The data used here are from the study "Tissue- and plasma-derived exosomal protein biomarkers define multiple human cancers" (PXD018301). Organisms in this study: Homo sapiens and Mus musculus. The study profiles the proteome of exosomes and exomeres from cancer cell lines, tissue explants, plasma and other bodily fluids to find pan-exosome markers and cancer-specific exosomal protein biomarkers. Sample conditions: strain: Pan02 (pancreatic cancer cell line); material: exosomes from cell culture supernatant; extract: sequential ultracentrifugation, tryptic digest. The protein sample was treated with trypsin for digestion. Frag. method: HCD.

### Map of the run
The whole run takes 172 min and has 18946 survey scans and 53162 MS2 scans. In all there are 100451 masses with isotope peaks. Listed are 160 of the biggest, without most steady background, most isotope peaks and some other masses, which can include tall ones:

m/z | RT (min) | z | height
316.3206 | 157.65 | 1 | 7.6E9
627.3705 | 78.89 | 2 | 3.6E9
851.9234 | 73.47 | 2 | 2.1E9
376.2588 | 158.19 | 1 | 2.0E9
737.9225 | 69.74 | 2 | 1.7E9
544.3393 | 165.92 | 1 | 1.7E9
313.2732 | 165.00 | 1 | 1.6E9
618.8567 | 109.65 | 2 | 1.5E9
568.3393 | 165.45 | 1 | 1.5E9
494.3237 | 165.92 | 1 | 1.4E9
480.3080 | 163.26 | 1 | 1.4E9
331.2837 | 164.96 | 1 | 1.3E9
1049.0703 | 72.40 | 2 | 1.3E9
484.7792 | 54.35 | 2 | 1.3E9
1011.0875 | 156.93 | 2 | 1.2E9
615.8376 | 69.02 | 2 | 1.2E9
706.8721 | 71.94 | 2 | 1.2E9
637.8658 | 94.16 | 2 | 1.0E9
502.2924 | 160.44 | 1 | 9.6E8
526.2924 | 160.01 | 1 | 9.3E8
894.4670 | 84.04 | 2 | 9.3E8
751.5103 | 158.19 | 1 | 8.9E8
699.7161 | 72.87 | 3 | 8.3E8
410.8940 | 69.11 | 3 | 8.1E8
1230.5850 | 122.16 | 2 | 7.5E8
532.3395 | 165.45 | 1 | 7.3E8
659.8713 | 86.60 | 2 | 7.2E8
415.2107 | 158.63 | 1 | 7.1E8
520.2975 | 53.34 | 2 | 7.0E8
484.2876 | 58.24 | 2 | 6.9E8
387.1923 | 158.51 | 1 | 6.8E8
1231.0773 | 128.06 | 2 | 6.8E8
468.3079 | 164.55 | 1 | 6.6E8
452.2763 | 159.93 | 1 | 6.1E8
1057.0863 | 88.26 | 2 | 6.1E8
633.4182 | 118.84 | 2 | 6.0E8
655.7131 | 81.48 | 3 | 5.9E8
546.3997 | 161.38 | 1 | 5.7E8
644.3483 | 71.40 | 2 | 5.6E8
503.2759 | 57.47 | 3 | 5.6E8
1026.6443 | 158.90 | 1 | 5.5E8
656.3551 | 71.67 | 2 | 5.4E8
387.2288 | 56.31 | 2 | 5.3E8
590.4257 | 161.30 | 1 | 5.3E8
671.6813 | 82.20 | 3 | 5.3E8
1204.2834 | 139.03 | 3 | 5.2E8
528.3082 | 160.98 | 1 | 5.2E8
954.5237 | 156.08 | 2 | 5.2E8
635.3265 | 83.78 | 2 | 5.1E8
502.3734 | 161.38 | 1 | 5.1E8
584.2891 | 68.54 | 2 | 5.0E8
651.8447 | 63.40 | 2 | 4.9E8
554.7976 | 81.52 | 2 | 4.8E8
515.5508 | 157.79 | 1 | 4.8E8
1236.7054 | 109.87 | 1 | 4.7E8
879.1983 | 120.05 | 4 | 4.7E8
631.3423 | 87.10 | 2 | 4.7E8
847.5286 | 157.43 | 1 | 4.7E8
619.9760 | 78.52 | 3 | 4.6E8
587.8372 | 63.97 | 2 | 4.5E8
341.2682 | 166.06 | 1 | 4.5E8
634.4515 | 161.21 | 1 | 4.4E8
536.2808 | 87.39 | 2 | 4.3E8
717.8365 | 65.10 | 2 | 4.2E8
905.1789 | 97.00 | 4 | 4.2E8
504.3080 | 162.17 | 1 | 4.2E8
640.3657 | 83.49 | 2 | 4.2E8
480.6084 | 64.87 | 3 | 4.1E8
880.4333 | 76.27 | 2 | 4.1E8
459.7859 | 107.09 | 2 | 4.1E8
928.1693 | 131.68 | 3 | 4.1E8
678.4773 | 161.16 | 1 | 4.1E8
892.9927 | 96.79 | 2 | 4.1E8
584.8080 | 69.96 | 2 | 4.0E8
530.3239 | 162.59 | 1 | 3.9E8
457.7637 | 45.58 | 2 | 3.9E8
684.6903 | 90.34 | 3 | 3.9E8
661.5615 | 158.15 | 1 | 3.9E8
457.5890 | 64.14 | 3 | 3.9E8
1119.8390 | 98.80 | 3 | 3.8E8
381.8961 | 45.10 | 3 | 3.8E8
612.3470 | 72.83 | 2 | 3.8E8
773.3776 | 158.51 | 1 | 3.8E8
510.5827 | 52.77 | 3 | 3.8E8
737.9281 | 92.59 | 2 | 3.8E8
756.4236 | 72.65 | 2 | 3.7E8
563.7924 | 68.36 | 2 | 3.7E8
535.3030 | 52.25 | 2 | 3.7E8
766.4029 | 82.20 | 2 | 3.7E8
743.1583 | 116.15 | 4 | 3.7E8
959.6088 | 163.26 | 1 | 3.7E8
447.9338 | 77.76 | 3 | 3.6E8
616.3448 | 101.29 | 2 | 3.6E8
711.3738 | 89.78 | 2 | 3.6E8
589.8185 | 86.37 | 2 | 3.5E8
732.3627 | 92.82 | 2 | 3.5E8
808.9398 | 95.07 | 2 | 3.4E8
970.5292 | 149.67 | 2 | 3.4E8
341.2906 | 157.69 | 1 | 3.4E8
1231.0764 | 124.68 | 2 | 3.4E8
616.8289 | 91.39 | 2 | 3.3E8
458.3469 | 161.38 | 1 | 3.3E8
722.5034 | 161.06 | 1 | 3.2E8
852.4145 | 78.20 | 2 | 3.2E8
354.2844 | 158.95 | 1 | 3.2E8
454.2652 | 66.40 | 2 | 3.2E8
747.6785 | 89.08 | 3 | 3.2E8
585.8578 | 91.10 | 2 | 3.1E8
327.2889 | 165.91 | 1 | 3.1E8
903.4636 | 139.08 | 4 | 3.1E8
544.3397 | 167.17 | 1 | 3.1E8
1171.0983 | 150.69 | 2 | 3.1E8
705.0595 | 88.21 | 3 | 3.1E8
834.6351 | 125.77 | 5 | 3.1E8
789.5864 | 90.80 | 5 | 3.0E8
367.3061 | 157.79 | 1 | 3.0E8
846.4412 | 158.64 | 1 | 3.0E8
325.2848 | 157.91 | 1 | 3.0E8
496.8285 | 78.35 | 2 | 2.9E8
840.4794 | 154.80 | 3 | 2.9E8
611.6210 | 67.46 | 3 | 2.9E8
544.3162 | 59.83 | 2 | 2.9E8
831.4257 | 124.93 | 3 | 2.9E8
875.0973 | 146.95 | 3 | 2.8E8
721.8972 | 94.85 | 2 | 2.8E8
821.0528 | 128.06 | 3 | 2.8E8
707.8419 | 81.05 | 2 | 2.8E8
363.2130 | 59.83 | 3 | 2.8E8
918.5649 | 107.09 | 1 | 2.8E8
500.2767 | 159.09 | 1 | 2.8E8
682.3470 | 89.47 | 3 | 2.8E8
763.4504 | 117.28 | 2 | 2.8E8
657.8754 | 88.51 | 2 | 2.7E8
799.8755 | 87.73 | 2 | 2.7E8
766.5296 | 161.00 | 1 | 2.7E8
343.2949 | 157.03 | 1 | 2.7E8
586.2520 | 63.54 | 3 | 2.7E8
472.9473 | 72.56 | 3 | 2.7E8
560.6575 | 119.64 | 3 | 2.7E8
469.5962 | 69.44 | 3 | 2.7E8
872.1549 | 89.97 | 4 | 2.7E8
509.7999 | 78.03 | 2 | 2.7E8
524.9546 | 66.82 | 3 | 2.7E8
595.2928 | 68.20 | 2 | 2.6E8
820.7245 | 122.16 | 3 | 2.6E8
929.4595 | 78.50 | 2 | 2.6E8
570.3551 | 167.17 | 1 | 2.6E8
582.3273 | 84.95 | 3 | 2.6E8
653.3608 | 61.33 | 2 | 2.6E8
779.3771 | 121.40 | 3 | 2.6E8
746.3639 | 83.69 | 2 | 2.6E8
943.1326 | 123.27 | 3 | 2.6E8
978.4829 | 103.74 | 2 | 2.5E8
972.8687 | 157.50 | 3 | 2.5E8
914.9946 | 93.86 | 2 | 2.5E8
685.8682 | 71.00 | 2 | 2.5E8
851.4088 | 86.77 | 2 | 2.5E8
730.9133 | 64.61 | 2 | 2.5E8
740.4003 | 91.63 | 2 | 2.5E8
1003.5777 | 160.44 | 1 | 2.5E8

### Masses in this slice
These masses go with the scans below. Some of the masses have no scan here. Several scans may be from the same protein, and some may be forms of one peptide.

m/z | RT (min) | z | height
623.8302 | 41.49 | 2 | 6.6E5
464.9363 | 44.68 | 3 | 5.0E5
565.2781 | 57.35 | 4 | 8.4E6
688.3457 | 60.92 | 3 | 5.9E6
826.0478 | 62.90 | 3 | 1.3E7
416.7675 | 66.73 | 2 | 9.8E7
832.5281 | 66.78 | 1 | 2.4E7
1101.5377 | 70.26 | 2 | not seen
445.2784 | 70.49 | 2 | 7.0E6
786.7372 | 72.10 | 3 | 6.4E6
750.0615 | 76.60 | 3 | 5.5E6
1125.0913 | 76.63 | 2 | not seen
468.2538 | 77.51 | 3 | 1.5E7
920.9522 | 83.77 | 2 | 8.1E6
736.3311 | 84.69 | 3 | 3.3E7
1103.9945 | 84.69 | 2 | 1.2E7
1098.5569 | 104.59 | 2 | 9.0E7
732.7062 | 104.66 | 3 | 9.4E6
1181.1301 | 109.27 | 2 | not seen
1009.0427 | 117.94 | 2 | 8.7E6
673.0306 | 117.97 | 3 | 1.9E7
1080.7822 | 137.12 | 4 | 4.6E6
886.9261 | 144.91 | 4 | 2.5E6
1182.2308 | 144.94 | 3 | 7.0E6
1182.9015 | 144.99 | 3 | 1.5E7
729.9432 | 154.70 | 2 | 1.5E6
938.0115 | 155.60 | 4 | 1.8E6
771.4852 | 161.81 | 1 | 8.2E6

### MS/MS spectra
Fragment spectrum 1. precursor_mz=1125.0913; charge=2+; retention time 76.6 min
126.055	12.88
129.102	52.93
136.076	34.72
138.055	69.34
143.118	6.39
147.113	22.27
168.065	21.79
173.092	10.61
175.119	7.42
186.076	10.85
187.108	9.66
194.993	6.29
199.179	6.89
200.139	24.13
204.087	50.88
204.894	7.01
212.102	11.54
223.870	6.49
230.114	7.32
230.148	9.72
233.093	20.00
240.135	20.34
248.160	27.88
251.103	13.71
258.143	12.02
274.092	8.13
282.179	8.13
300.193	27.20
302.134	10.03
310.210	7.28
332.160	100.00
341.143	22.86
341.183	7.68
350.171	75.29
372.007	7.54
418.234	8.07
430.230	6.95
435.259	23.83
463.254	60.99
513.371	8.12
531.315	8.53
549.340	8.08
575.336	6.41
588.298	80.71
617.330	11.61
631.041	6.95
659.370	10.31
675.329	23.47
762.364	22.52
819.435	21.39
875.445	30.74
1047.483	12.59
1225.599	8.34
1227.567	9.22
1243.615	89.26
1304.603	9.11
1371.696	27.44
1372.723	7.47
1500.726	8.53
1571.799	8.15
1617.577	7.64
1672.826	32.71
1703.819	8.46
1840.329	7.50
Suggested sequence: YSVLITAEKPVGDLSSPNETK selected as M+1, probability 0.99
From: Prostaglandin F2 receptor negative regulator (Ptgfrn, Q9WV91)
Peak identities: 332.160 is b(3)-H2O; 1243.615 is y(12); 588.298 is y(5); 350.171 is b(3); 463.254 is b(4); 129.102 is y(1)-H2O; 136.076 is Y immonium; 1672.826 is y(16); 875.445 is y(8); 248.160 is y(2); 1371.696 is y(13); 300.193 is int SVL; 435.259 is a(4); 675.329 is y(6); 341.143 is int PNE; 762.364 is y(7); 147.113 is y(1); 240.135 is int EK-H2O; 233.093 is b(2)-H2O; 251.103 is b(2); 1047.483 is y(10); 258.143 is int EK; 212.102 is int PN; 173.092 is int TA; 659.370 is b(6)-H2O; 302.134 is int TAE; 230.148 is y(2)-H2O; 187.108 is int SV; 1500.726 is y(14); 1225.599 is y(12)-H2O; 1571.799 is y(15); 282.179 is int SVL-H2O; 430.230 is int TAEK

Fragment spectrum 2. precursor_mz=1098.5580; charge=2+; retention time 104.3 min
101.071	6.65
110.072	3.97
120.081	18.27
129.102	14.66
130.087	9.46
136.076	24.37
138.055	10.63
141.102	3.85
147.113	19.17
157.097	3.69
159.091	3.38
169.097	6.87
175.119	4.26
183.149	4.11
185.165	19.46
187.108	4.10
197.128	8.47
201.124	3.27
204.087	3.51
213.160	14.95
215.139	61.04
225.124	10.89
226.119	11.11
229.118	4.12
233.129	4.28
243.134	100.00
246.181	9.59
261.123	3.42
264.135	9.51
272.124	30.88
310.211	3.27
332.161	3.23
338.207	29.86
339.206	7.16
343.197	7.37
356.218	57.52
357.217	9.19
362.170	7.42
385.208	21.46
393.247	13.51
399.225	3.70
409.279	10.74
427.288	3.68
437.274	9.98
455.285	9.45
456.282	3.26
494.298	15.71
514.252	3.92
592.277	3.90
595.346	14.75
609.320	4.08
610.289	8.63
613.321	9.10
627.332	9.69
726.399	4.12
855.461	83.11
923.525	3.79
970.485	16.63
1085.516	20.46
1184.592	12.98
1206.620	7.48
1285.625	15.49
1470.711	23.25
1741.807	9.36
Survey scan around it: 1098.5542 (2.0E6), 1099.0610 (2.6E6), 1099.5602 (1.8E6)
Suggested sequence: EILVGDVGQTVDDPYTTFVK, probability 0.99
From: Cofilin-1 (Cfl1, P18760)
Peak identities: 243.134 is b(2); 855.461 is y(7); 215.139 is a(2); 356.218 is b(3); 272.124 is int VGD; 338.207 is b(3)-H2O; 136.076 is Y immonium; 1470.711 is y(13); 385.208 is int LVGD; 1085.516 is y(9); 185.165 is int LV-CO; 147.113 is y(1); 120.081 is F immonium; 970.485 is y(8); 494.298 is y(4); 1285.625 is y(11); 213.160 is int LV; 595.346 is y(5); 129.102 is y(1)-H2O; 393.247 is y(3); 1184.592 is y(10); 225.124 is b(2)-H2O; 437.274 is b(4)-H2O; 627.332 is b(6); 246.181 is y(2); 130.087 is y(1)-NH3; 455.285 is b(4); 1741.807 is y(16); 610.289 is int PYTTF; 362.170 is int PYT; 101.071 is Q immonium; 233.129 is int PY-CO; 726.399 is b(7); 609.320 is b(6)-H2O; 157.097 is int VG; 427.288 is a(4); 261.123 is int PY; 201.124 is int TV

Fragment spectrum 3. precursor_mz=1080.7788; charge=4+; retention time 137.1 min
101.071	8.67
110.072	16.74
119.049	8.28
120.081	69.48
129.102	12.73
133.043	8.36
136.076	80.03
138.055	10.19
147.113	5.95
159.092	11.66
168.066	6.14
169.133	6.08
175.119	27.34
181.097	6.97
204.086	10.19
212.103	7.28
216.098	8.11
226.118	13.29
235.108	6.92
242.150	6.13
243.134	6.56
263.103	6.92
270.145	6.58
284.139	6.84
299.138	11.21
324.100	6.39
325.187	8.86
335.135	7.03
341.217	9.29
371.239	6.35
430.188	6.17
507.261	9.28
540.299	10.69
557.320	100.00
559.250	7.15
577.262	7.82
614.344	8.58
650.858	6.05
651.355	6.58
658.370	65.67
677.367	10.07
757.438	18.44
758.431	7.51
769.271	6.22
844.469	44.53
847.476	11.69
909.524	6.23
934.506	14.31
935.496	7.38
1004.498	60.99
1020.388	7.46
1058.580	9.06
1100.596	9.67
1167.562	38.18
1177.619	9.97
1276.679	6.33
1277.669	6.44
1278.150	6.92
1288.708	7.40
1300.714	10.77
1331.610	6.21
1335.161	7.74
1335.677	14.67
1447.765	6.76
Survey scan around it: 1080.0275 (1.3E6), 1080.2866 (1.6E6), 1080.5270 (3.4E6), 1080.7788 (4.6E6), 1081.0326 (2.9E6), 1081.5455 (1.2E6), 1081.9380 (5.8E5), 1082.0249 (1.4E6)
Suggested sequence: STVSLERVSVLEFLLQVHGSEDQDFGNYYC[Carbamidomethyl]SVTPWVR selected as M+3, probability 0.60; else STVSLERVSVLEFLLQ[Deamidated]VHGSEDQDFGNYYC[Carbamidomethyl]SVTPWVR selected as M+2, probability 0.15; else STVSLERVSVLEFLLQVHGSEDQ[Deamidated]DFGNYYC[Carbamidomethyl]SVTPWVR selected as M+2, probability 0.10; else STVSLERVSVLEFLLQVHGSEDQDFGN[Deamidated]YYC[Carbamidomethyl]SVTPWVR selected as M+2, probability 0.05
The extra dalton could be deamidation or an isotope peak.
From: Prostaglandin F2 receptor negative regulator (Ptgfrn, Q9WV91)
Peak identities under the best match: 557.320 is y(4); 136.076 is Y immonium; 120.081 is F immonium; 658.370 is y(5); 1004.498 is y(8); 844.469 is y(7); 1167.562 is y(9); 175.119 is y(1); 757.438 is y(6); 110.072 is H immonium; 159.092 is W immonium; 1300.714 is b(12); 540.299 is y(4)-NH3; 341.217 is int LQV; 1058.580 is b(10); 101.071 is Q immonium; 133.043 is C(cam) immonium; 1335.161 is b(24)++; 335.135 is int GNY; 235.108 is int DF-CO; 263.103 is int DF; 284.139 is int PW; 1447.765 is b(13); 270.145 is b(3)-H2O; 651.355 is b(12)++ 13C; 243.134 is int LE; 1277.669 is b(23)++; 324.100 is int YC[Carbamidomethyl]; 242.150 is int LQ; 650.858 is b(12)++

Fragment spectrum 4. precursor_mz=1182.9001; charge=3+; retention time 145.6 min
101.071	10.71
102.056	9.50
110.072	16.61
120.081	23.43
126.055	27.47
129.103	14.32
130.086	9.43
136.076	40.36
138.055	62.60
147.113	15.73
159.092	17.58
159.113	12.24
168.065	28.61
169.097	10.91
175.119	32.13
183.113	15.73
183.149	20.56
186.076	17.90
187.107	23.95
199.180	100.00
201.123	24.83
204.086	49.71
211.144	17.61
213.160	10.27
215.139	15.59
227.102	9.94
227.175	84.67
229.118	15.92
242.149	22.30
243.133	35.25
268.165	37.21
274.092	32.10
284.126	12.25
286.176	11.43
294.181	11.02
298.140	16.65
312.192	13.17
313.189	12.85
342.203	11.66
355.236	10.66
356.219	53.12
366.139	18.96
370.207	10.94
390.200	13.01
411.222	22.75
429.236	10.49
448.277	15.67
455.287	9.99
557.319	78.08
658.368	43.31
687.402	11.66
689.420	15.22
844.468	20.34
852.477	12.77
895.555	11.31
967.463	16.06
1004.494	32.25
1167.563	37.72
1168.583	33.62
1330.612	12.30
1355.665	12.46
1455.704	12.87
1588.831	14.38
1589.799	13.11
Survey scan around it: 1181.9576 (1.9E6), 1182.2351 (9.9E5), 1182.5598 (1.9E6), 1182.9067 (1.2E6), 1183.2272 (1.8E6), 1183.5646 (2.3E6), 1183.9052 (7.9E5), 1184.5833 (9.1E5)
Suggested sequence: VSVLEFLLQVHGSEDQDFGNYYC[Carbamidomethyl]SVTPWVR selected as M+2, probability 0.85; else something else, probability 0.15
From: Prostaglandin F2 receptor negative regulator (Ptgfrn, Q9WV91)
Peak identities: 557.319 is y(4); 658.368 is y(5); 136.076 is Y immonium; 1167.563 is y(9); 268.165 is b(3)-H2O; 1004.494 is y(8); 175.119 is y(1); 187.107 is b(2); 120.081 is F immonium; 844.468 is y(7); 159.092 is W immonium; 110.072 is H immonium; 390.200 is int LEF; 159.113 is a(2); 342.203 is int VLE; 286.176 is b(3); 169.097 is b(2)-H2O; 101.071 is Q immonium; 355.236 is int LLQ; 429.236 is int SVLE; 102.056 is E immonium

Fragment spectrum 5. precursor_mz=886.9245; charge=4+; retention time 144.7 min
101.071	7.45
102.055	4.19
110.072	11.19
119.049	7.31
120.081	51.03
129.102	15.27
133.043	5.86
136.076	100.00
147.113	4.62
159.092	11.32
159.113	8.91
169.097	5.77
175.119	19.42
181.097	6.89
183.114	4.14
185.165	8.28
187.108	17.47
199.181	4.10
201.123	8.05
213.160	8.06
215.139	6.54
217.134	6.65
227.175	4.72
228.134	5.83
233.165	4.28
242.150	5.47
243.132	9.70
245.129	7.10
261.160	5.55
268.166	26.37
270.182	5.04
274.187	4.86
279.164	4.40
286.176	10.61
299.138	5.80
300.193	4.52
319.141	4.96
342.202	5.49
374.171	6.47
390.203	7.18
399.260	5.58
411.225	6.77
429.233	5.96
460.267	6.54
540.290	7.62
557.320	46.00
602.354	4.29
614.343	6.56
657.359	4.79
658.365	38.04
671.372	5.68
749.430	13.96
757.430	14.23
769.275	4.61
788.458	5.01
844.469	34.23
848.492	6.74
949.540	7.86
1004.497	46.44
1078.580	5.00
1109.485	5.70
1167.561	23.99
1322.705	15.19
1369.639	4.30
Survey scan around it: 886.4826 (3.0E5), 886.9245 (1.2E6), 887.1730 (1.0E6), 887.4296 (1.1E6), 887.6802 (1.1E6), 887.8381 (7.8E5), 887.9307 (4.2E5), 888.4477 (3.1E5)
Suggested sequence: VSVLEFLLQVHGSEDQDFGNYYC[Carbamidomethyl]SVTPWVR, probability 0.90
From: Prostaglandin F2 receptor negative regulator (Ptgfrn, Q9WV91)
Peak identities: 136.076 is Y immonium; 120.081 is F immonium; 1004.497 is y(8); 557.320 is y(4); 658.365 is y(5); 844.469 is y(7); 268.166 is b(3)-H2O; 1167.561 is y(9); 175.119 is y(1); 187.108 is b(2); 757.430 is y(6); 159.092 is W immonium; 110.072 is H immonium; 286.176 is b(3); 243.132 is int LE; 159.113 is a(2); 185.165 is int VL-CO; 213.160 is int VL; 201.123 is int VT; 540.290 is y(4)-NH3; 101.071 is Q immonium; 390.203 is int LEF; 460.267 is y(3); 215.139 is int LE-CO; 429.233 is int SVLE; 133.043 is C(cam) immonium; 228.134 is int QV; 169.097 is b(2)-H2O; 399.260 is b(4); 261.160 is int FL; 342.202 is int VLE; 242.150 is int LQ; 788.458 is b(7); 319.141 is int FGN; 274.187 is y(2); 657.359 is b(6)-H2O; 227.175 is int LL; 300.193 is int SVL; 279.164 is y(4)++; 233.165 is int FL-CO; 102.055 is E immonium; 183.114 is int VT-H2O; 199.181 is int LL-CO

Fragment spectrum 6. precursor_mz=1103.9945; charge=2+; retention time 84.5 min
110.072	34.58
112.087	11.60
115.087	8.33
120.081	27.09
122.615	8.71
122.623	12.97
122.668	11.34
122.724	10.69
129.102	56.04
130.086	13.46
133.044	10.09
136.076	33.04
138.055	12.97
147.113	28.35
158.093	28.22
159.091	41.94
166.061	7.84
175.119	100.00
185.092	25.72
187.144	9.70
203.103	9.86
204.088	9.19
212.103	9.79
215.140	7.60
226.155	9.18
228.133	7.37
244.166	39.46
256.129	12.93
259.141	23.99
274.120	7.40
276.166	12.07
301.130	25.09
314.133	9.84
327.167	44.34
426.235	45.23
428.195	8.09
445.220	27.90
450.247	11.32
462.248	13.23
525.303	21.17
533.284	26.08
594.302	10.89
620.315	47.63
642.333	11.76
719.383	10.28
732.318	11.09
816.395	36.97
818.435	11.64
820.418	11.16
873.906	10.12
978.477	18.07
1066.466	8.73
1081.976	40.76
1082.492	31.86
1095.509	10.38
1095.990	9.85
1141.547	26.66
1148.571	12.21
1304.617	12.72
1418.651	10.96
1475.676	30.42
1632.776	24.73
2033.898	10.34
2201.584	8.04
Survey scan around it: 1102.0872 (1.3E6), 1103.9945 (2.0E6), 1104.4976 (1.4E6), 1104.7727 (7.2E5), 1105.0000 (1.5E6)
Suggested sequence: TTEEDRGNYYC[Carbamidomethyl]VVSAWTR, probability 0.99
From: Prostaglandin F2 receptor negative regulator (Ptgfrn, Q9WV91)
Peak identities: 175.119 is y(1); 620.315 is y(5); 159.091 is W immonium; 816.395 is y(13)++; 136.076 is Y immonium; 1475.676 is y(12); 158.093 is y(1)-NH3; 445.220 is y(3)-NH3; 1141.547 is y(9); 533.284 is y(4); 185.092 is b(2)-H2O; 259.141 is y(2)-NH3; 978.477 is y(8); 462.248 is y(3); 1304.617 is y(10); 276.166 is y(2); 112.087 is R-NH3 immonium; 732.318 is b(6); 1418.651 is y(11); 719.383 is y(6); 873.906 is y(14)++; 133.044 is C(cam) immonium; 203.103 is b(2); 314.133 is b(3)-H2O

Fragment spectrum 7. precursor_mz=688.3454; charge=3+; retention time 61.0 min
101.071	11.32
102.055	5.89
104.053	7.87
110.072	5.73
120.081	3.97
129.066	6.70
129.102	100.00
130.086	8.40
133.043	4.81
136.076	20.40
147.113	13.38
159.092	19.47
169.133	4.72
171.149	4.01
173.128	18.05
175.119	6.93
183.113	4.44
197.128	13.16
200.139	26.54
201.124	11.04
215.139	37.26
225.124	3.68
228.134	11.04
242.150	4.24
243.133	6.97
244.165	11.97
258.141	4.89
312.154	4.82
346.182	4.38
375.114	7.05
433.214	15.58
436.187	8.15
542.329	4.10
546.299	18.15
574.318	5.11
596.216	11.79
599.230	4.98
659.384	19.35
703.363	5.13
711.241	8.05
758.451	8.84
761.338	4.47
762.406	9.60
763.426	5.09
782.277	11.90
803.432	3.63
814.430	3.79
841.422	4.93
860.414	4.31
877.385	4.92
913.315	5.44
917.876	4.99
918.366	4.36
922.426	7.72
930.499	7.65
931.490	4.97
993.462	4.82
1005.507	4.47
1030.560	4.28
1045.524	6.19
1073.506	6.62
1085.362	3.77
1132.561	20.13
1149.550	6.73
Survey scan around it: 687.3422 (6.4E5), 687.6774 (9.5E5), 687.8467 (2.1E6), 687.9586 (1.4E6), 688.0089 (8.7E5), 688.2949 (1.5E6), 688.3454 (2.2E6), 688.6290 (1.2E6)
Suggested sequence: VQRSPGSESQGWGYGLQPK selected as M+2, probability 0.90
From: DNA segment, Chr 17, human D6S56E 5 (D17H6S56E-5, A0ABJ3HKP8)
Peak identities: 129.102 is y(1)-H2O; 200.139 is a(2); 136.076 is Y immonium; 159.092 is W immonium; 147.113 is y(1); 244.165 is y(2); 101.071 is Q immonium; 228.134 is b(2); 762.406 is y(7); 130.086 is y(1)-NH3; 102.055 is E immonium; 841.422 is b(8); 1005.507 is y(9); 542.329 is y(5)

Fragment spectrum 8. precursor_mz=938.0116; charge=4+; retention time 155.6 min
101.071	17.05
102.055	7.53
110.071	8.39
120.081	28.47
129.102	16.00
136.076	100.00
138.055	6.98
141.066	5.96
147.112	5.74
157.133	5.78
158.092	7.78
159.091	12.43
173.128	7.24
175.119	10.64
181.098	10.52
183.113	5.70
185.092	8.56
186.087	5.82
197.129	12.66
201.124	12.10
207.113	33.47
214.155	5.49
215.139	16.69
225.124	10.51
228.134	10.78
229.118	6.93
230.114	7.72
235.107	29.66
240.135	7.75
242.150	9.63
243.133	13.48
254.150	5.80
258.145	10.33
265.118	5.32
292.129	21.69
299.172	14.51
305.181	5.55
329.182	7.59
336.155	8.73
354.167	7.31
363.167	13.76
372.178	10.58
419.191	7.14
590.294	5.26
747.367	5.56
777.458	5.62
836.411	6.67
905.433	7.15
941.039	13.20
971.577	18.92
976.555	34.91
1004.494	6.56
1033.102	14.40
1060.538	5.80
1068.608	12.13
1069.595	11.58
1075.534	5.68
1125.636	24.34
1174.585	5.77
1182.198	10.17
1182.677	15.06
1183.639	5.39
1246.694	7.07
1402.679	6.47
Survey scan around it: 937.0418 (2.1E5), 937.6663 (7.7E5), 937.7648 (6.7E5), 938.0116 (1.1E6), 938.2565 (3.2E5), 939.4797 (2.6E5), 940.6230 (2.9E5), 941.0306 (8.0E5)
Suggested sequence: AYTTQSLASVAYQINALANNVLQLLDIQASQLRR selected as M+2, probability 0.85; else something else, probability 0.15
From: Abl interactor 1 (Abi1, Q8CBW3)
Peak identities: 136.076 is Y immonium; 976.555 is y(17)++; 207.113 is a(2); 235.107 is b(2); 1125.636 is y(20)++; 292.129 is int YQ; 971.577 is y(8); 101.071 is Q immonium; 1182.677 is y(10)-NH3; 299.172 is int INA; 1033.102 is y(18)++; 363.167 is int AYQ; 941.039 is y(16)++; 1068.608 is y(19)++; 201.124 is int SL; 228.134 is int IN; 175.119 is y(1); 258.145 is int ASV; 1182.198 is y(21)++; 242.150 is int QI; 336.155 is b(3); 158.092 is y(1)-NH3; 240.135 is int ASV-H2O; 230.114 is int TQ; 329.182 is int QSL; 173.128 is int SL-CO; 905.433 is b(9)-H2O; 419.191 is b(4)-H2O; 229.118 is int LD; 836.411 is b(8); 1004.494 is b(10)-H2O; 186.087 is int NA; 183.113 is int SL-H2O; 1075.534 is b(11)-H2O; 777.458 is y(13)++; 747.367 is b(7)-H2O; 214.155 is int QI-CO; 265.118 is int YT

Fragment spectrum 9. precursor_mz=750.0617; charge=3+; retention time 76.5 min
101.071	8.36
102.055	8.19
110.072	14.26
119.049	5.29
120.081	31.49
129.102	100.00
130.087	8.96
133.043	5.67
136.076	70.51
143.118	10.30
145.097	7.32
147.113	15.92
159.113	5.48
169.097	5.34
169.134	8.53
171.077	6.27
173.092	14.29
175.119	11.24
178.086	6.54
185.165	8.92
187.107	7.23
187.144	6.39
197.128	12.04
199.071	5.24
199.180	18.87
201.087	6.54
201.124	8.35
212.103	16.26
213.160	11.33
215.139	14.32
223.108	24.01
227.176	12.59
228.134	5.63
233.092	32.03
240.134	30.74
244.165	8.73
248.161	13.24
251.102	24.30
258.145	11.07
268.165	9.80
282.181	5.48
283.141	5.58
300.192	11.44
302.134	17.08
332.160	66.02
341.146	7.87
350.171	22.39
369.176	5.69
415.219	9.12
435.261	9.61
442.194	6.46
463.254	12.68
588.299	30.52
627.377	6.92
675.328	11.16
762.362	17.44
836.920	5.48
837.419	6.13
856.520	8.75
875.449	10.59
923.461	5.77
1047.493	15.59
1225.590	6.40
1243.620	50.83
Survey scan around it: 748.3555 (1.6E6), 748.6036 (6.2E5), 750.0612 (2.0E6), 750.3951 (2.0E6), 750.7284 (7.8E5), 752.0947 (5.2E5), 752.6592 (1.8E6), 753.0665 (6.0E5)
Suggested sequence: YSVLITAEKPVGDLSSPNETK, probability 0.99
From: Prostaglandin F2 receptor negative regulator (Ptgfrn, Q9WV91)
Peak identities: 129.102 is y(1)-H2O; 136.076 is Y immonium; 332.160 is b(3)-H2O; 1243.620 is y(12); 233.092 is b(2)-H2O; 240.134 is int EK-H2O; 588.299 is y(5); 251.102 is b(2); 223.108 is a(2); 350.171 is b(3); 199.180 is int LI-CO; 762.362 is y(7); 302.134 is int TAE; 212.103 is int PN; 147.113 is y(1); 1047.493 is y(10); 215.139 is int IT; 173.092 is int TA; 248.161 is y(2); 463.254 is b(4); 227.176 is int LI; 197.128 is int PV; 300.192 is int SVL; 213.160 is int VL; 675.328 is y(6); 258.145 is int EK; 875.449 is y(8); 435.261 is a(4); 415.219 is int ITAE; 130.087 is y(1)-NH3; 185.165 is int VL-CO; 169.134 is int PV-CO; 201.124 is int LS; 102.055 is E immonium; 341.146 is int PNE; 145.097 is int TA-CO; 187.107 is int SV; 201.087 is int AE; 442.194 is int PNET; 187.144 is int IT-CO; 837.419 is y(16)++ 13C; 369.176 is int PVGD; 836.920 is y(16)++; 282.181 is int SVL-H2O; 159.113 is int SV-CO; 169.097 is int SV-H2O

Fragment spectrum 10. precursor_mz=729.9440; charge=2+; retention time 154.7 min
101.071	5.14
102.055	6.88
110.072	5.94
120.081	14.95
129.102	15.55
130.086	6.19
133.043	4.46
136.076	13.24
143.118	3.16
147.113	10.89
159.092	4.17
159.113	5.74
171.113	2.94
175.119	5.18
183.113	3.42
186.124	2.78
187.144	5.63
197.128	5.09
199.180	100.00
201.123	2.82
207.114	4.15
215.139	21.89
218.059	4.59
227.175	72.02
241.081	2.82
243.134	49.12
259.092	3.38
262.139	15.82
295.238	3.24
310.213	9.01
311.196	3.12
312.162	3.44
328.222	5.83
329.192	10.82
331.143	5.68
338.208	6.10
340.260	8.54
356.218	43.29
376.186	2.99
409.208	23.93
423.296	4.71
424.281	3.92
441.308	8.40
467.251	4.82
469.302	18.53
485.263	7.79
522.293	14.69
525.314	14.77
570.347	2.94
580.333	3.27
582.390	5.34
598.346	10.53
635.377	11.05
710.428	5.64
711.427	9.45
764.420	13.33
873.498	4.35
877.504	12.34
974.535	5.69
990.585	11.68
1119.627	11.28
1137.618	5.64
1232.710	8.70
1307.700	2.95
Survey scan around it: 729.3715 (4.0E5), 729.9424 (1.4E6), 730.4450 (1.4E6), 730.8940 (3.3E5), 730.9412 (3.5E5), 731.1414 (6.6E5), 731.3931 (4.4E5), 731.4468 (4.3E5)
Suggested sequence: LLLELLELLFDK, probability 0.99
From: Exocyst complex component 4 (Exoc4, O35382)
Peak identities: 199.180 is a(2); 227.175 is b(2); 243.134 is int LE; 356.218 is int LLE; 409.208 is y(3); 215.139 is int LE-CO; 469.302 is b(4); 262.139 is y(2); 129.102 is y(1)-H2O; 120.081 is F immonium; 522.293 is y(4); 764.420 is y(6); 877.504 is y(7); 990.585 is y(8); 1119.627 is y(9); 635.377 is y(5); 147.113 is y(1); 1232.710 is y(10); 340.260 is b(3); 485.263 is int ELLE; 102.055 is E immonium; 130.086 is y(1)-NH3; 338.208 is int LLE-H2O; 582.390 is b(5); 376.186 is int LFD
Further peaks fit a co-eluting peptide: IITILEEEVQVSVC[Carbamidomethyl]GLYTYGKPVPGR (4+), giving 175.119 is y(1); 328.222 is b(3); 329.192 is y(3); 441.308 is b(4); 525.314 is y(5); 710.428 is y(7); 873.498 is y(8); 974.535 is y(9)

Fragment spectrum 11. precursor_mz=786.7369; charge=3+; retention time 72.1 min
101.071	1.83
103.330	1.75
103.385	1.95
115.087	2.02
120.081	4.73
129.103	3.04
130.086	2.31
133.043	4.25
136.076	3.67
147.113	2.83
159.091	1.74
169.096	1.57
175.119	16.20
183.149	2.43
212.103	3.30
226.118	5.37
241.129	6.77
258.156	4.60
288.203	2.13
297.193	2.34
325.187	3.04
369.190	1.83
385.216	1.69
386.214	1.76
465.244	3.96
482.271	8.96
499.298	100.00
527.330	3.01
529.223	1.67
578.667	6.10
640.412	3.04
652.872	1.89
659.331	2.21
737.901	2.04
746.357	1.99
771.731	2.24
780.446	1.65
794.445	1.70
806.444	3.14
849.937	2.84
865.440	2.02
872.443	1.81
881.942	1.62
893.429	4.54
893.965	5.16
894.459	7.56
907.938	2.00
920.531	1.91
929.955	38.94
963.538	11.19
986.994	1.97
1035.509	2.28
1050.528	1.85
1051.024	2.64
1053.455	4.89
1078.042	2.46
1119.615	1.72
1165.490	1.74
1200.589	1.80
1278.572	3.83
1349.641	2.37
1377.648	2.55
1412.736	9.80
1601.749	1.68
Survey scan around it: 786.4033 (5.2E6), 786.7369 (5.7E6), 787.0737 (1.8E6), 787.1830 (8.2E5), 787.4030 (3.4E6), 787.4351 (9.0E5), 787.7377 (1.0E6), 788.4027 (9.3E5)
Suggested sequence: TRQC[Carbamidomethyl]LSFC[Carbamidomethyl]PAGVPIRDPNIR selected as M+1, probability 0.99
From: Lymphocyte antigen 6C1 (Ly6c1, P0CW02)
Peak identities: 499.298 is y(4); 929.955 is b(16)++; 175.119 is y(1); 963.538 is y(8)-NH3; 482.271 is y(4)-NH3; 241.129 is b(2)-NH3; 226.118 is int PAG; 1053.455 is b(8); 120.081 is F immonium; 258.156 is b(2); 893.429 is b(7); 133.043 is C(cam) immonium; 1278.572 is b(11); 212.103 is int PN; 325.187 is int PNI; 849.937 is y(15)++; 1051.024 is y(18)++ 13C; 1377.648 is b(12); 1349.641 is a(12); 1035.509 is b(18)++; 659.331 is b(5); 288.203 is y(2); 865.440 is a(7); 746.357 is b(6); 652.872 is y(12)++; 1050.528 is y(18)++; 101.071 is Q immonium; 369.190 is b(3)-NH3; 872.443 is b(15)++; 386.214 is b(3); 385.216 is y(3)-NH3; 529.223 is b(4)-NH3; 169.096 is int PA

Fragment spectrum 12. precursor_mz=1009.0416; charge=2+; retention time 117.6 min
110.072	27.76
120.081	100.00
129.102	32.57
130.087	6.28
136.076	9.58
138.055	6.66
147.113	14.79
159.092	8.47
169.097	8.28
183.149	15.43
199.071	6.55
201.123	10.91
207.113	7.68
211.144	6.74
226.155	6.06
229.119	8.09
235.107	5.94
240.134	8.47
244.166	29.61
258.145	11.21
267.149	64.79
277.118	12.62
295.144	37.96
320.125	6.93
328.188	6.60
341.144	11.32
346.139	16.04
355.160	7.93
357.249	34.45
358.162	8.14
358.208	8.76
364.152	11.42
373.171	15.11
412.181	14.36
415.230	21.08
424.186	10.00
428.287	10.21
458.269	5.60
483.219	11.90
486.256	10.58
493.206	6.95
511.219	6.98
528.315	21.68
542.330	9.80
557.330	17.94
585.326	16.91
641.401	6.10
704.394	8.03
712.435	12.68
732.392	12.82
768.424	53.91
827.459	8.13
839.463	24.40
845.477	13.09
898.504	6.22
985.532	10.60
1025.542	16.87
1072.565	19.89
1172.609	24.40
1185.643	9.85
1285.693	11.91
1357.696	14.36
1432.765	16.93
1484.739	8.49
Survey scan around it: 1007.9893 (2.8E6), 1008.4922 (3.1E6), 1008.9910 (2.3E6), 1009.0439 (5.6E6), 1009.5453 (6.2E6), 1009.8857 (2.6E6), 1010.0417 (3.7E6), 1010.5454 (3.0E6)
Suggested sequence: KEDLVFIFWAPENAPLK, probability 0.98
From: Cofilin-1 (Cfl1, P18760)
Peak identities: 120.081 is F immonium; 768.424 is y(7); 357.249 is y(3); 129.102 is y(1)-H2O; 839.463 is y(8); 1172.609 is y(10); 557.330 is a(5); 1432.765 is y(12); 585.326 is b(5); 1025.542 is y(9); 183.149 is int PL-CO; 373.171 is b(3); 147.113 is y(1); 412.181 is int APEN; 845.477 is b(7); 732.392 is b(6); 1285.693 is y(11); 341.144 is int PEN; 258.145 is b(2); 201.123 is int DL-CO; 486.256 is b(4); 428.287 is y(4); 542.330 is y(5); 159.092 is W immonium; 240.134 is b(2)-H2O; 169.097 is int AP; 358.162 is int EDL; 827.459 is b(7)-H2O; 229.119 is int DL; 704.394 is a(6); 355.160 is b(3)-H2O; 211.144 is int PL; 328.188 is int DLV; 130.087 is y(1)-NH3

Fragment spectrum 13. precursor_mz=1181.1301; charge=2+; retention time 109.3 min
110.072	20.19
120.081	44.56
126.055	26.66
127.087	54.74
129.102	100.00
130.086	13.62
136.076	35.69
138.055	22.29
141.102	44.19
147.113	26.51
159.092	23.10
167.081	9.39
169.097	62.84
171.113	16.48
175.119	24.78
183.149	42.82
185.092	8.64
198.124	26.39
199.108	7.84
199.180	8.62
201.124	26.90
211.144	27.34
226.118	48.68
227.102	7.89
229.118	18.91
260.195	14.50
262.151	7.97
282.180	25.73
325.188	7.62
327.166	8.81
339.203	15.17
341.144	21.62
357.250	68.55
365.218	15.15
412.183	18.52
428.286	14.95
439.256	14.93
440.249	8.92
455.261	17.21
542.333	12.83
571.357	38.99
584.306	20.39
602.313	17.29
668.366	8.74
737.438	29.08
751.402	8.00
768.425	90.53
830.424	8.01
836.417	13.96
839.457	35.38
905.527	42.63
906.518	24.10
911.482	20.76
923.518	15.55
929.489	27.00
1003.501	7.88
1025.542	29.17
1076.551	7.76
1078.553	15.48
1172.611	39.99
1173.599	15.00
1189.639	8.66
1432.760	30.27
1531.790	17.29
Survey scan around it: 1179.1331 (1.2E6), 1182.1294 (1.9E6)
Against scan 12, the neutral mass is about 344.18 Da heavier. Recurring here: scan 12's y(3), y(4), y(5), y(7), y(8), y(9), y(10) and y(12). Moved by the same mass: that scan's b(2) to 602.313 (b(5) here), b(4) to 830.424 (b(7) here), b(5) to 929.489 (b(8) here), b(6) to 1076.551 (b(9) here), b(7) to 1189.639 (b(10) here).
Suggested sequence: ESKKEDLVFIFWAPENAPLK, probability 0.99
From: Cofilin-1 (Cfl1, P18760)
Peak identities: 129.102 is y(1)-H2O; 768.425 is y(7); 357.250 is y(3); 120.081 is F immonium; 1172.611 is y(10); 839.457 is y(8); 1432.760 is y(12); 1025.542 is y(9); 929.489 is b(8); 147.113 is y(1); 282.180 is int APL; 159.092 is W immonium; 341.144 is int PEN; 911.482 is b(8)-H2O; 584.306 is b(5)-H2O; 412.183 is int APEN; 602.313 is b(5); 455.261 is b(4)-H2O; 428.286 is y(4); 260.195 is y(2); 130.086 is y(1)-NH3; 542.333 is y(5); 327.166 is b(3)-H2O; 1189.639 is b(10); 830.424 is b(7); 751.402 is y(7)-NH3; 1076.551 is b(9)

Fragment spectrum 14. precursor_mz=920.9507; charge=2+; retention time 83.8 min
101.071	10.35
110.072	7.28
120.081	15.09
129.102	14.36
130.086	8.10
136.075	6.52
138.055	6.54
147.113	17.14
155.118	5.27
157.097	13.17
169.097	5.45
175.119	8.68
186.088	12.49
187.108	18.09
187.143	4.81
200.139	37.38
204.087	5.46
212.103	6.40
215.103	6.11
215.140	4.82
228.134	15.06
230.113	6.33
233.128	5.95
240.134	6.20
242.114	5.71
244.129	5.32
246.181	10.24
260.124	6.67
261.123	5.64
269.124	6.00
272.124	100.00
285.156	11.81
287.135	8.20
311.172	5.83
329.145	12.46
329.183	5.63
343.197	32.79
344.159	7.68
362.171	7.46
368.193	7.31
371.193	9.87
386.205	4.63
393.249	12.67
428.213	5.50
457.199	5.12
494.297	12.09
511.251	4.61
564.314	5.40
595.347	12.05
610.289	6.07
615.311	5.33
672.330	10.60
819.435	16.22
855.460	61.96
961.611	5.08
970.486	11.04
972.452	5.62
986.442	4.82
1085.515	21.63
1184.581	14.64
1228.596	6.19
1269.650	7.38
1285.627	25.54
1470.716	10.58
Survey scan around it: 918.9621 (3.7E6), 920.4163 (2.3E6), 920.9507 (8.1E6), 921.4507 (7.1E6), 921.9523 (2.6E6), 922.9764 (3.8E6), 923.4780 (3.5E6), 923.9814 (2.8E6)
Compared with scan 2, this peptide measures about 355.21 Da lighter. Recurring here: scan 2's y(4), y(5), y(7), y(8), y(9), y(10), y(11) and y(13). Shifted by that mass: scan 2's b(6) to 272.124 (b(3) here), b(7) to 371.193 (b(4) here).
Suggested sequence: VGDVGQTVDDPYTTFVK, probability 0.99
From: Cofilin-1 (Cfl1, P18760)
Peak identities: 272.124 is b(3); 855.460 is y(7); 343.197 is a(4); 1285.627 is y(11); 1085.515 is y(9); 187.108 is int DV-CO; 147.113 is y(1); 120.081 is F immonium; 1184.581 is y(10); 129.102 is a(2); 157.097 is b(2); 393.249 is y(3); 186.088 is int GQ; 329.145 is int GDVG; 494.297 is y(4); 595.347 is y(5); 285.156 is int VGQ; 970.486 is y(8); 1470.716 is y(13); 101.071 is Q immonium; 246.181 is y(2); 371.193 is b(4); 287.135 is int GQT; 130.086 is y(1)-NH3; 344.159 is int PYT-H2O; 362.171 is int PYT; 136.075 is Y immonium; 212.103 is int QT-H2O; 230.113 is int QT; 215.103 is int DV; 610.289 is int PYTTF; 269.124 is int GQT-H2O; 233.128 is int PY-CO; 311.172 is int QTV-H2O; 261.123 is int PY; 329.183 is int QTV; 428.213 is b(5); 244.129 is a(3); 986.442 is b(10); 386.205 is int VGQT

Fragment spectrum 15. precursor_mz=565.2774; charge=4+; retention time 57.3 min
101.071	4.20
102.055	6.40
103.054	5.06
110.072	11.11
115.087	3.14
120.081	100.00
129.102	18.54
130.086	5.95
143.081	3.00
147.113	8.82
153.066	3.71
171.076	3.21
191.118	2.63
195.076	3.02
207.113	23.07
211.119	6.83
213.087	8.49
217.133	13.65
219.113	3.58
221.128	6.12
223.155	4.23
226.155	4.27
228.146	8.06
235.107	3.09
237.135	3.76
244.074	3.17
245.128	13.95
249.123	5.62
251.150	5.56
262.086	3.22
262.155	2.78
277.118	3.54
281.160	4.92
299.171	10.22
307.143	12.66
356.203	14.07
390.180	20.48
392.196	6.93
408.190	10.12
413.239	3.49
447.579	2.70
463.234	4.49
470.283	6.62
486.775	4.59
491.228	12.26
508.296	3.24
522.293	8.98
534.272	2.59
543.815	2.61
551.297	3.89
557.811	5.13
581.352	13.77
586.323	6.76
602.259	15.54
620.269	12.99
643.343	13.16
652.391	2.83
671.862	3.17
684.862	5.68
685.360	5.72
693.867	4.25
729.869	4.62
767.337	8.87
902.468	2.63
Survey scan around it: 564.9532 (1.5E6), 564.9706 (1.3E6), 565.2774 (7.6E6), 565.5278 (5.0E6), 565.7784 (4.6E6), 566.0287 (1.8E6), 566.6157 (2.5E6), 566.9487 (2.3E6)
Suggested sequence: no reliable match

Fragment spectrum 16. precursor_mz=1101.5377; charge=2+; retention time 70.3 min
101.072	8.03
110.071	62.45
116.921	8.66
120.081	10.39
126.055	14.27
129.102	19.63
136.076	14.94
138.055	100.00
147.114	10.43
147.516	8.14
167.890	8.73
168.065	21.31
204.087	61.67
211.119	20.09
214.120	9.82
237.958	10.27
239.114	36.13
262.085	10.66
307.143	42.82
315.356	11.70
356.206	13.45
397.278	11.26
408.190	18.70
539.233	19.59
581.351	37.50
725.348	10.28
Suggested sequence: ARQPKPFFAAGNTFEMTC[Carbamidomethyl]K selected as M+1, probability 0.90
From: Prostaglandin F2 receptor negative regulator (Ptgfrn, Q9WV91)
Peak identities: 307.143 is y(2); 581.351 is b(5); 211.119 is b(2)-NH3; 129.102 is y(1)-H2O; 539.233 is y(4); 408.190 is y(3); 356.206 is b(3); 147.114 is y(1); 120.081 is F immonium; 101.072 is Q immonium

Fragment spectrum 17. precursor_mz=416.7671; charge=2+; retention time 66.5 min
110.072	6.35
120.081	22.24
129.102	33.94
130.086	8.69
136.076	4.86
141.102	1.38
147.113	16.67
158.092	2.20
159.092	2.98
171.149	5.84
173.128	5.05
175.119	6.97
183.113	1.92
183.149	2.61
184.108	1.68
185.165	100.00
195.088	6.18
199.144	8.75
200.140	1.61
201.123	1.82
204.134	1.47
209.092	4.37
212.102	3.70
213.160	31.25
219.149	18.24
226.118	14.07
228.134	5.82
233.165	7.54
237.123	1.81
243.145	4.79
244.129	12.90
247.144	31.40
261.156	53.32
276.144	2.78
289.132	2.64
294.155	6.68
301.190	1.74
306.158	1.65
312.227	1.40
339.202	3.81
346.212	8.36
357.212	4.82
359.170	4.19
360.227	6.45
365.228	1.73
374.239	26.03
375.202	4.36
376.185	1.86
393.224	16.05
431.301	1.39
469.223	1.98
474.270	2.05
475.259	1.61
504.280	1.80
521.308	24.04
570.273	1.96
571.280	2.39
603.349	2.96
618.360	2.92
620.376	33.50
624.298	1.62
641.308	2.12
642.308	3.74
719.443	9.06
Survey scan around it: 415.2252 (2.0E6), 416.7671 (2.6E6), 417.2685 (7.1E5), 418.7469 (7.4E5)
Suggested sequence: VIVFLNK, probability 0.98
From: Vomeronasal type-1 receptor 5 (VN1R5, Q7Z5H4, Homo sapiens)
Peak identities: 185.165 is a(2); 261.156 is y(2); 129.102 is y(1)-H2O; 620.376 is y(5); 247.144 is int VF; 213.160 is b(2); 374.239 is y(3); 521.308 is y(4); 120.081 is F immonium; 219.149 is int VF-CO; 147.113 is y(1); 244.129 is y(2)-NH3; 130.086 is y(1)-NH3; 360.227 is int IVF; 228.134 is int LN; 357.212 is y(3)-NH3; 243.145 is y(2)-H2O; 375.202 is int FLN; 603.349 is y(5)-NH3; 474.270 is int VFLN; 504.280 is y(4)-NH3; 200.140 is int LN-CO; 312.227 is b(3)

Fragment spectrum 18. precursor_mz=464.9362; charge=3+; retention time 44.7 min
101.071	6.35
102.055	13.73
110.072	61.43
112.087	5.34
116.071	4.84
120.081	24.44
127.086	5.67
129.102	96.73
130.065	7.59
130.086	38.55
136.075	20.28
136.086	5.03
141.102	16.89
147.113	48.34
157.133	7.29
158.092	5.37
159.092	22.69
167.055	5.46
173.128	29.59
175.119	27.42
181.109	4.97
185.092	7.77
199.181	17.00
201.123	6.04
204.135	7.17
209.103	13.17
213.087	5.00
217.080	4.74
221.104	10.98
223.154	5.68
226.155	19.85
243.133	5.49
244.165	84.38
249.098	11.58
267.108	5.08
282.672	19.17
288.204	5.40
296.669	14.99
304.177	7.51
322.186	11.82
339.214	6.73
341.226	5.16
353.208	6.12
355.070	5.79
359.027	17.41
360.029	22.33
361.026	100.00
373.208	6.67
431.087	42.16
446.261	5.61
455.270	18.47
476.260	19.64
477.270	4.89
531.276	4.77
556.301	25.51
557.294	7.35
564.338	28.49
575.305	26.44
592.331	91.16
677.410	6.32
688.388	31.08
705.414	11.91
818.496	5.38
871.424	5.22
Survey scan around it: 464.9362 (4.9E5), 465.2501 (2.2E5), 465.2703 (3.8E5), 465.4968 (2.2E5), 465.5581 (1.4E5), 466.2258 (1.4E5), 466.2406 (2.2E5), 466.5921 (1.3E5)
Suggested sequence: ALRNHLLETTPK, probability 0.99
From: Serine/threonine-protein kinase TAO1 (Taok1, Q5F2E8)
Peak identities: 129.102 is y(1)-H2O; 592.331 is b(5); 244.165 is y(2); 110.072 is H immonium; 147.113 is y(1); 130.086 is y(1)-NH3; 688.388 is y(6); 564.338 is a(5); 575.305 is y(5); 226.155 is y(2)-H2O; 455.270 is b(4); 296.669 is b(5)++; 102.055 is E immonium; 705.414 is b(6); 557.294 is y(5)-H2O; 157.133 is a(2); 353.208 is b(6)++; 446.261 is y(4); 818.496 is b(7); 112.087 is R-NH3 immonium; 341.226 is b(3)

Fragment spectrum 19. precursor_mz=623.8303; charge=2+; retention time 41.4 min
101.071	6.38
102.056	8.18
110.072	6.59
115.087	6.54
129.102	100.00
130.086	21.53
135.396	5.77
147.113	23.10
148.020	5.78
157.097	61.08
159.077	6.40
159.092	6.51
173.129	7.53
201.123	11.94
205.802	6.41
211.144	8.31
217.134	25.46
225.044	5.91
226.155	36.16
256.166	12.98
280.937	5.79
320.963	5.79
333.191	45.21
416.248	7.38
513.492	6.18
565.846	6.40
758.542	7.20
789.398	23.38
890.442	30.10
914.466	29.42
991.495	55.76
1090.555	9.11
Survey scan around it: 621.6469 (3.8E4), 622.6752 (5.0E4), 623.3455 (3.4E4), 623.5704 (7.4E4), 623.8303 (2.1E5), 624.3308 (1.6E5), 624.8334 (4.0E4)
Suggested sequence: GVVTTGQRDWK, probability 0.99
From: Prostaglandin F2 receptor negative regulator (Ptgfrn, Q9WV91)
Peak identities: 129.102 is a(2); 157.097 is b(2); 991.495 is y(8); 333.191 is y(2); 890.442 is y(7); 914.466 is b(9); 789.398 is y(6); 147.113 is y(1); 130.086 is y(1)-NH3; 256.166 is b(3); 201.123 is int VT; 1090.555 is y(9); 173.129 is int VT-CO; 159.092 is W immonium; 159.077 is int TG; 101.071 is Q immonium

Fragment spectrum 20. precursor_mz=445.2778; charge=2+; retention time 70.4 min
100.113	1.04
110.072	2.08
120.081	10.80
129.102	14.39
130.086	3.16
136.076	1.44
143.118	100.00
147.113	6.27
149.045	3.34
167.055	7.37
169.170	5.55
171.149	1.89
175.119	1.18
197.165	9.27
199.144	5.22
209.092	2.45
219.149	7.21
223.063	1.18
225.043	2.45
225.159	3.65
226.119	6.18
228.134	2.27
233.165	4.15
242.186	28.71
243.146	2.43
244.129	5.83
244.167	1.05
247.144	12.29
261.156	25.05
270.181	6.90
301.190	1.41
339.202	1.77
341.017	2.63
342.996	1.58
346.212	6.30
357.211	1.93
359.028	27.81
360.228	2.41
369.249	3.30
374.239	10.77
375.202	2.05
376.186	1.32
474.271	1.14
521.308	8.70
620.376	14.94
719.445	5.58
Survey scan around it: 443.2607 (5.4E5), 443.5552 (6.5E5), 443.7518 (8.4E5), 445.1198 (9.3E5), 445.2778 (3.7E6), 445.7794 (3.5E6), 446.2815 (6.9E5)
Relative to scan 17, the neutral mass is about 57.02 Da heavier. Shared peaks include scan 17's y(1), y(2), y(3), y(4) and y(5). Shifted by that mass: that scan's b(2) to 270.181, b(3) to 369.249.
Suggested sequence: [Carbamidomethyl]-VIVFLNK, probability 0.70; else something else, probability 0.30
From: Vomeronasal type-1 receptor 5 (VN1R5, Q7Z5H4, Homo sapiens), if the peptide is right
Peak identities: 242.186 is a(2); 261.156 is y(2); 620.376 is y(5); 129.102 is a(1); 120.081 is F immonium; 374.239 is y(3); 521.308 is y(4); 270.181 is b(2); 147.113 is y(1); 244.129 is y(2)-NH3; 369.249 is b(3); 130.086 is y(1)-NH3; 243.146 is y(2)-H2O; 360.228 is int IVF; 375.202 is int FLN; 357.211 is y(3)-NH3; 474.271 is int VFLN

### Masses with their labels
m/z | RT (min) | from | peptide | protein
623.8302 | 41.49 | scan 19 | GVVTTGQRDWK | Ptgfrn
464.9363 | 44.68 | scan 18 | ALRNHLLETTPK | Taok1
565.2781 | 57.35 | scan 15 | unknown | -
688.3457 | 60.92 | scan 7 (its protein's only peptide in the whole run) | VQRSPGSESQGWGYGLQPK selected as M+2 | D17H6S56E-5 (rests on one peptide)
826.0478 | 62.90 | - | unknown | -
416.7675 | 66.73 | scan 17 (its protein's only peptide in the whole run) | VIVFLNK | VN1R5 (rests on one peptide)
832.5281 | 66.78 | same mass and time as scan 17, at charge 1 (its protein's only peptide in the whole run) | VIVFLNK | VN1R5 (rests on one peptide)
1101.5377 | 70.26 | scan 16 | ARQPKPFFAAGNTFEMTC[Carbamidomethyl]K selected as M+1 | Ptgfrn
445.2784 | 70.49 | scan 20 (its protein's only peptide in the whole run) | [Carbamidomethyl]-VIVFLNK (uncertain) | VN1R5, if the peptide is right (rests on one peptide)
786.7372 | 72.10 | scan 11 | TRQC[Carbamidomethyl]LSFC[Carbamidomethyl]PAGVPIRDPNIR selected as M+1 | Ly6c1
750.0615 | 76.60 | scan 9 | YSVLITAEKPVGDLSSPNETK | Ptgfrn
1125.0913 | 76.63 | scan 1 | YSVLITAEKPVGDLSSPNETK selected as M+1 | Ptgfrn
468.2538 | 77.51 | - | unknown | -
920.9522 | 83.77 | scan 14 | VGDVGQTVDDPYTTFVK | Cfl1
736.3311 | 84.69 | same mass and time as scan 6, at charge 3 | TTEEDRGNYYC[Carbamidomethyl]VVSAWTR | Ptgfrn
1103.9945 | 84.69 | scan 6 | TTEEDRGNYYC[Carbamidomethyl]VVSAWTR | Ptgfrn
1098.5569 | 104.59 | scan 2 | EILVGDVGQTVDDPYTTFVK | Cfl1
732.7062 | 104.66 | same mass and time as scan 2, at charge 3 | EILVGDVGQTVDDPYTTFVK | Cfl1
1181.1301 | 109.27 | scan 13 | ESKKEDLVFIFWAPENAPLK | Cfl1
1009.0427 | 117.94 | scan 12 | KEDLVFIFWAPENAPLK | Cfl1
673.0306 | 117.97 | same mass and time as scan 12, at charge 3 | KEDLVFIFWAPENAPLK | Cfl1
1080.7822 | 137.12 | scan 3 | STVSLERVSVLEFLLQVHGSEDQDFGNYYC[Carbamidomethyl]SVTPWVR selected as M+3 (uncertain) | Ptgfrn
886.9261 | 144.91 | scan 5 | VSVLEFLLQVHGSEDQDFGNYYC[Carbamidomethyl]SVTPWVR | Ptgfrn
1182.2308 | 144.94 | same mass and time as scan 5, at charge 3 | VSVLEFLLQVHGSEDQDFGNYYC[Carbamidomethyl]SVTPWVR | Ptgfrn
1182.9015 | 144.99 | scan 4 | VSVLEFLLQVHGSEDQDFGNYYC[Carbamidomethyl]SVTPWVR selected as M+2 | Ptgfrn
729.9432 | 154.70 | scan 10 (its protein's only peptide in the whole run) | LLLELLELLFDK | Exoc4 (rests on one peptide)
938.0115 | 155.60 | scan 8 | AYTTQSLASVAYQINALANNVLQLLDIQASQLRR selected as M+2 | Abi1
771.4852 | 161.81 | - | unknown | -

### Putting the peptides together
- Scans 1, 3, 4, 5, 6, 9, 16 and 19: 6 peptides of Prostaglandin F2 receptor negative regulator (Ptgfrn, Q9WV91). These scans cover residues 505-522, 554-572, 583-603 and 753-800 of its 879 residues.
- Scans 2, 12, 13 and 14: 4 peptides of Cofilin-1 (Cfl1, P18760). These scans cover residues 54-73 and 93-112 of its 166 residues.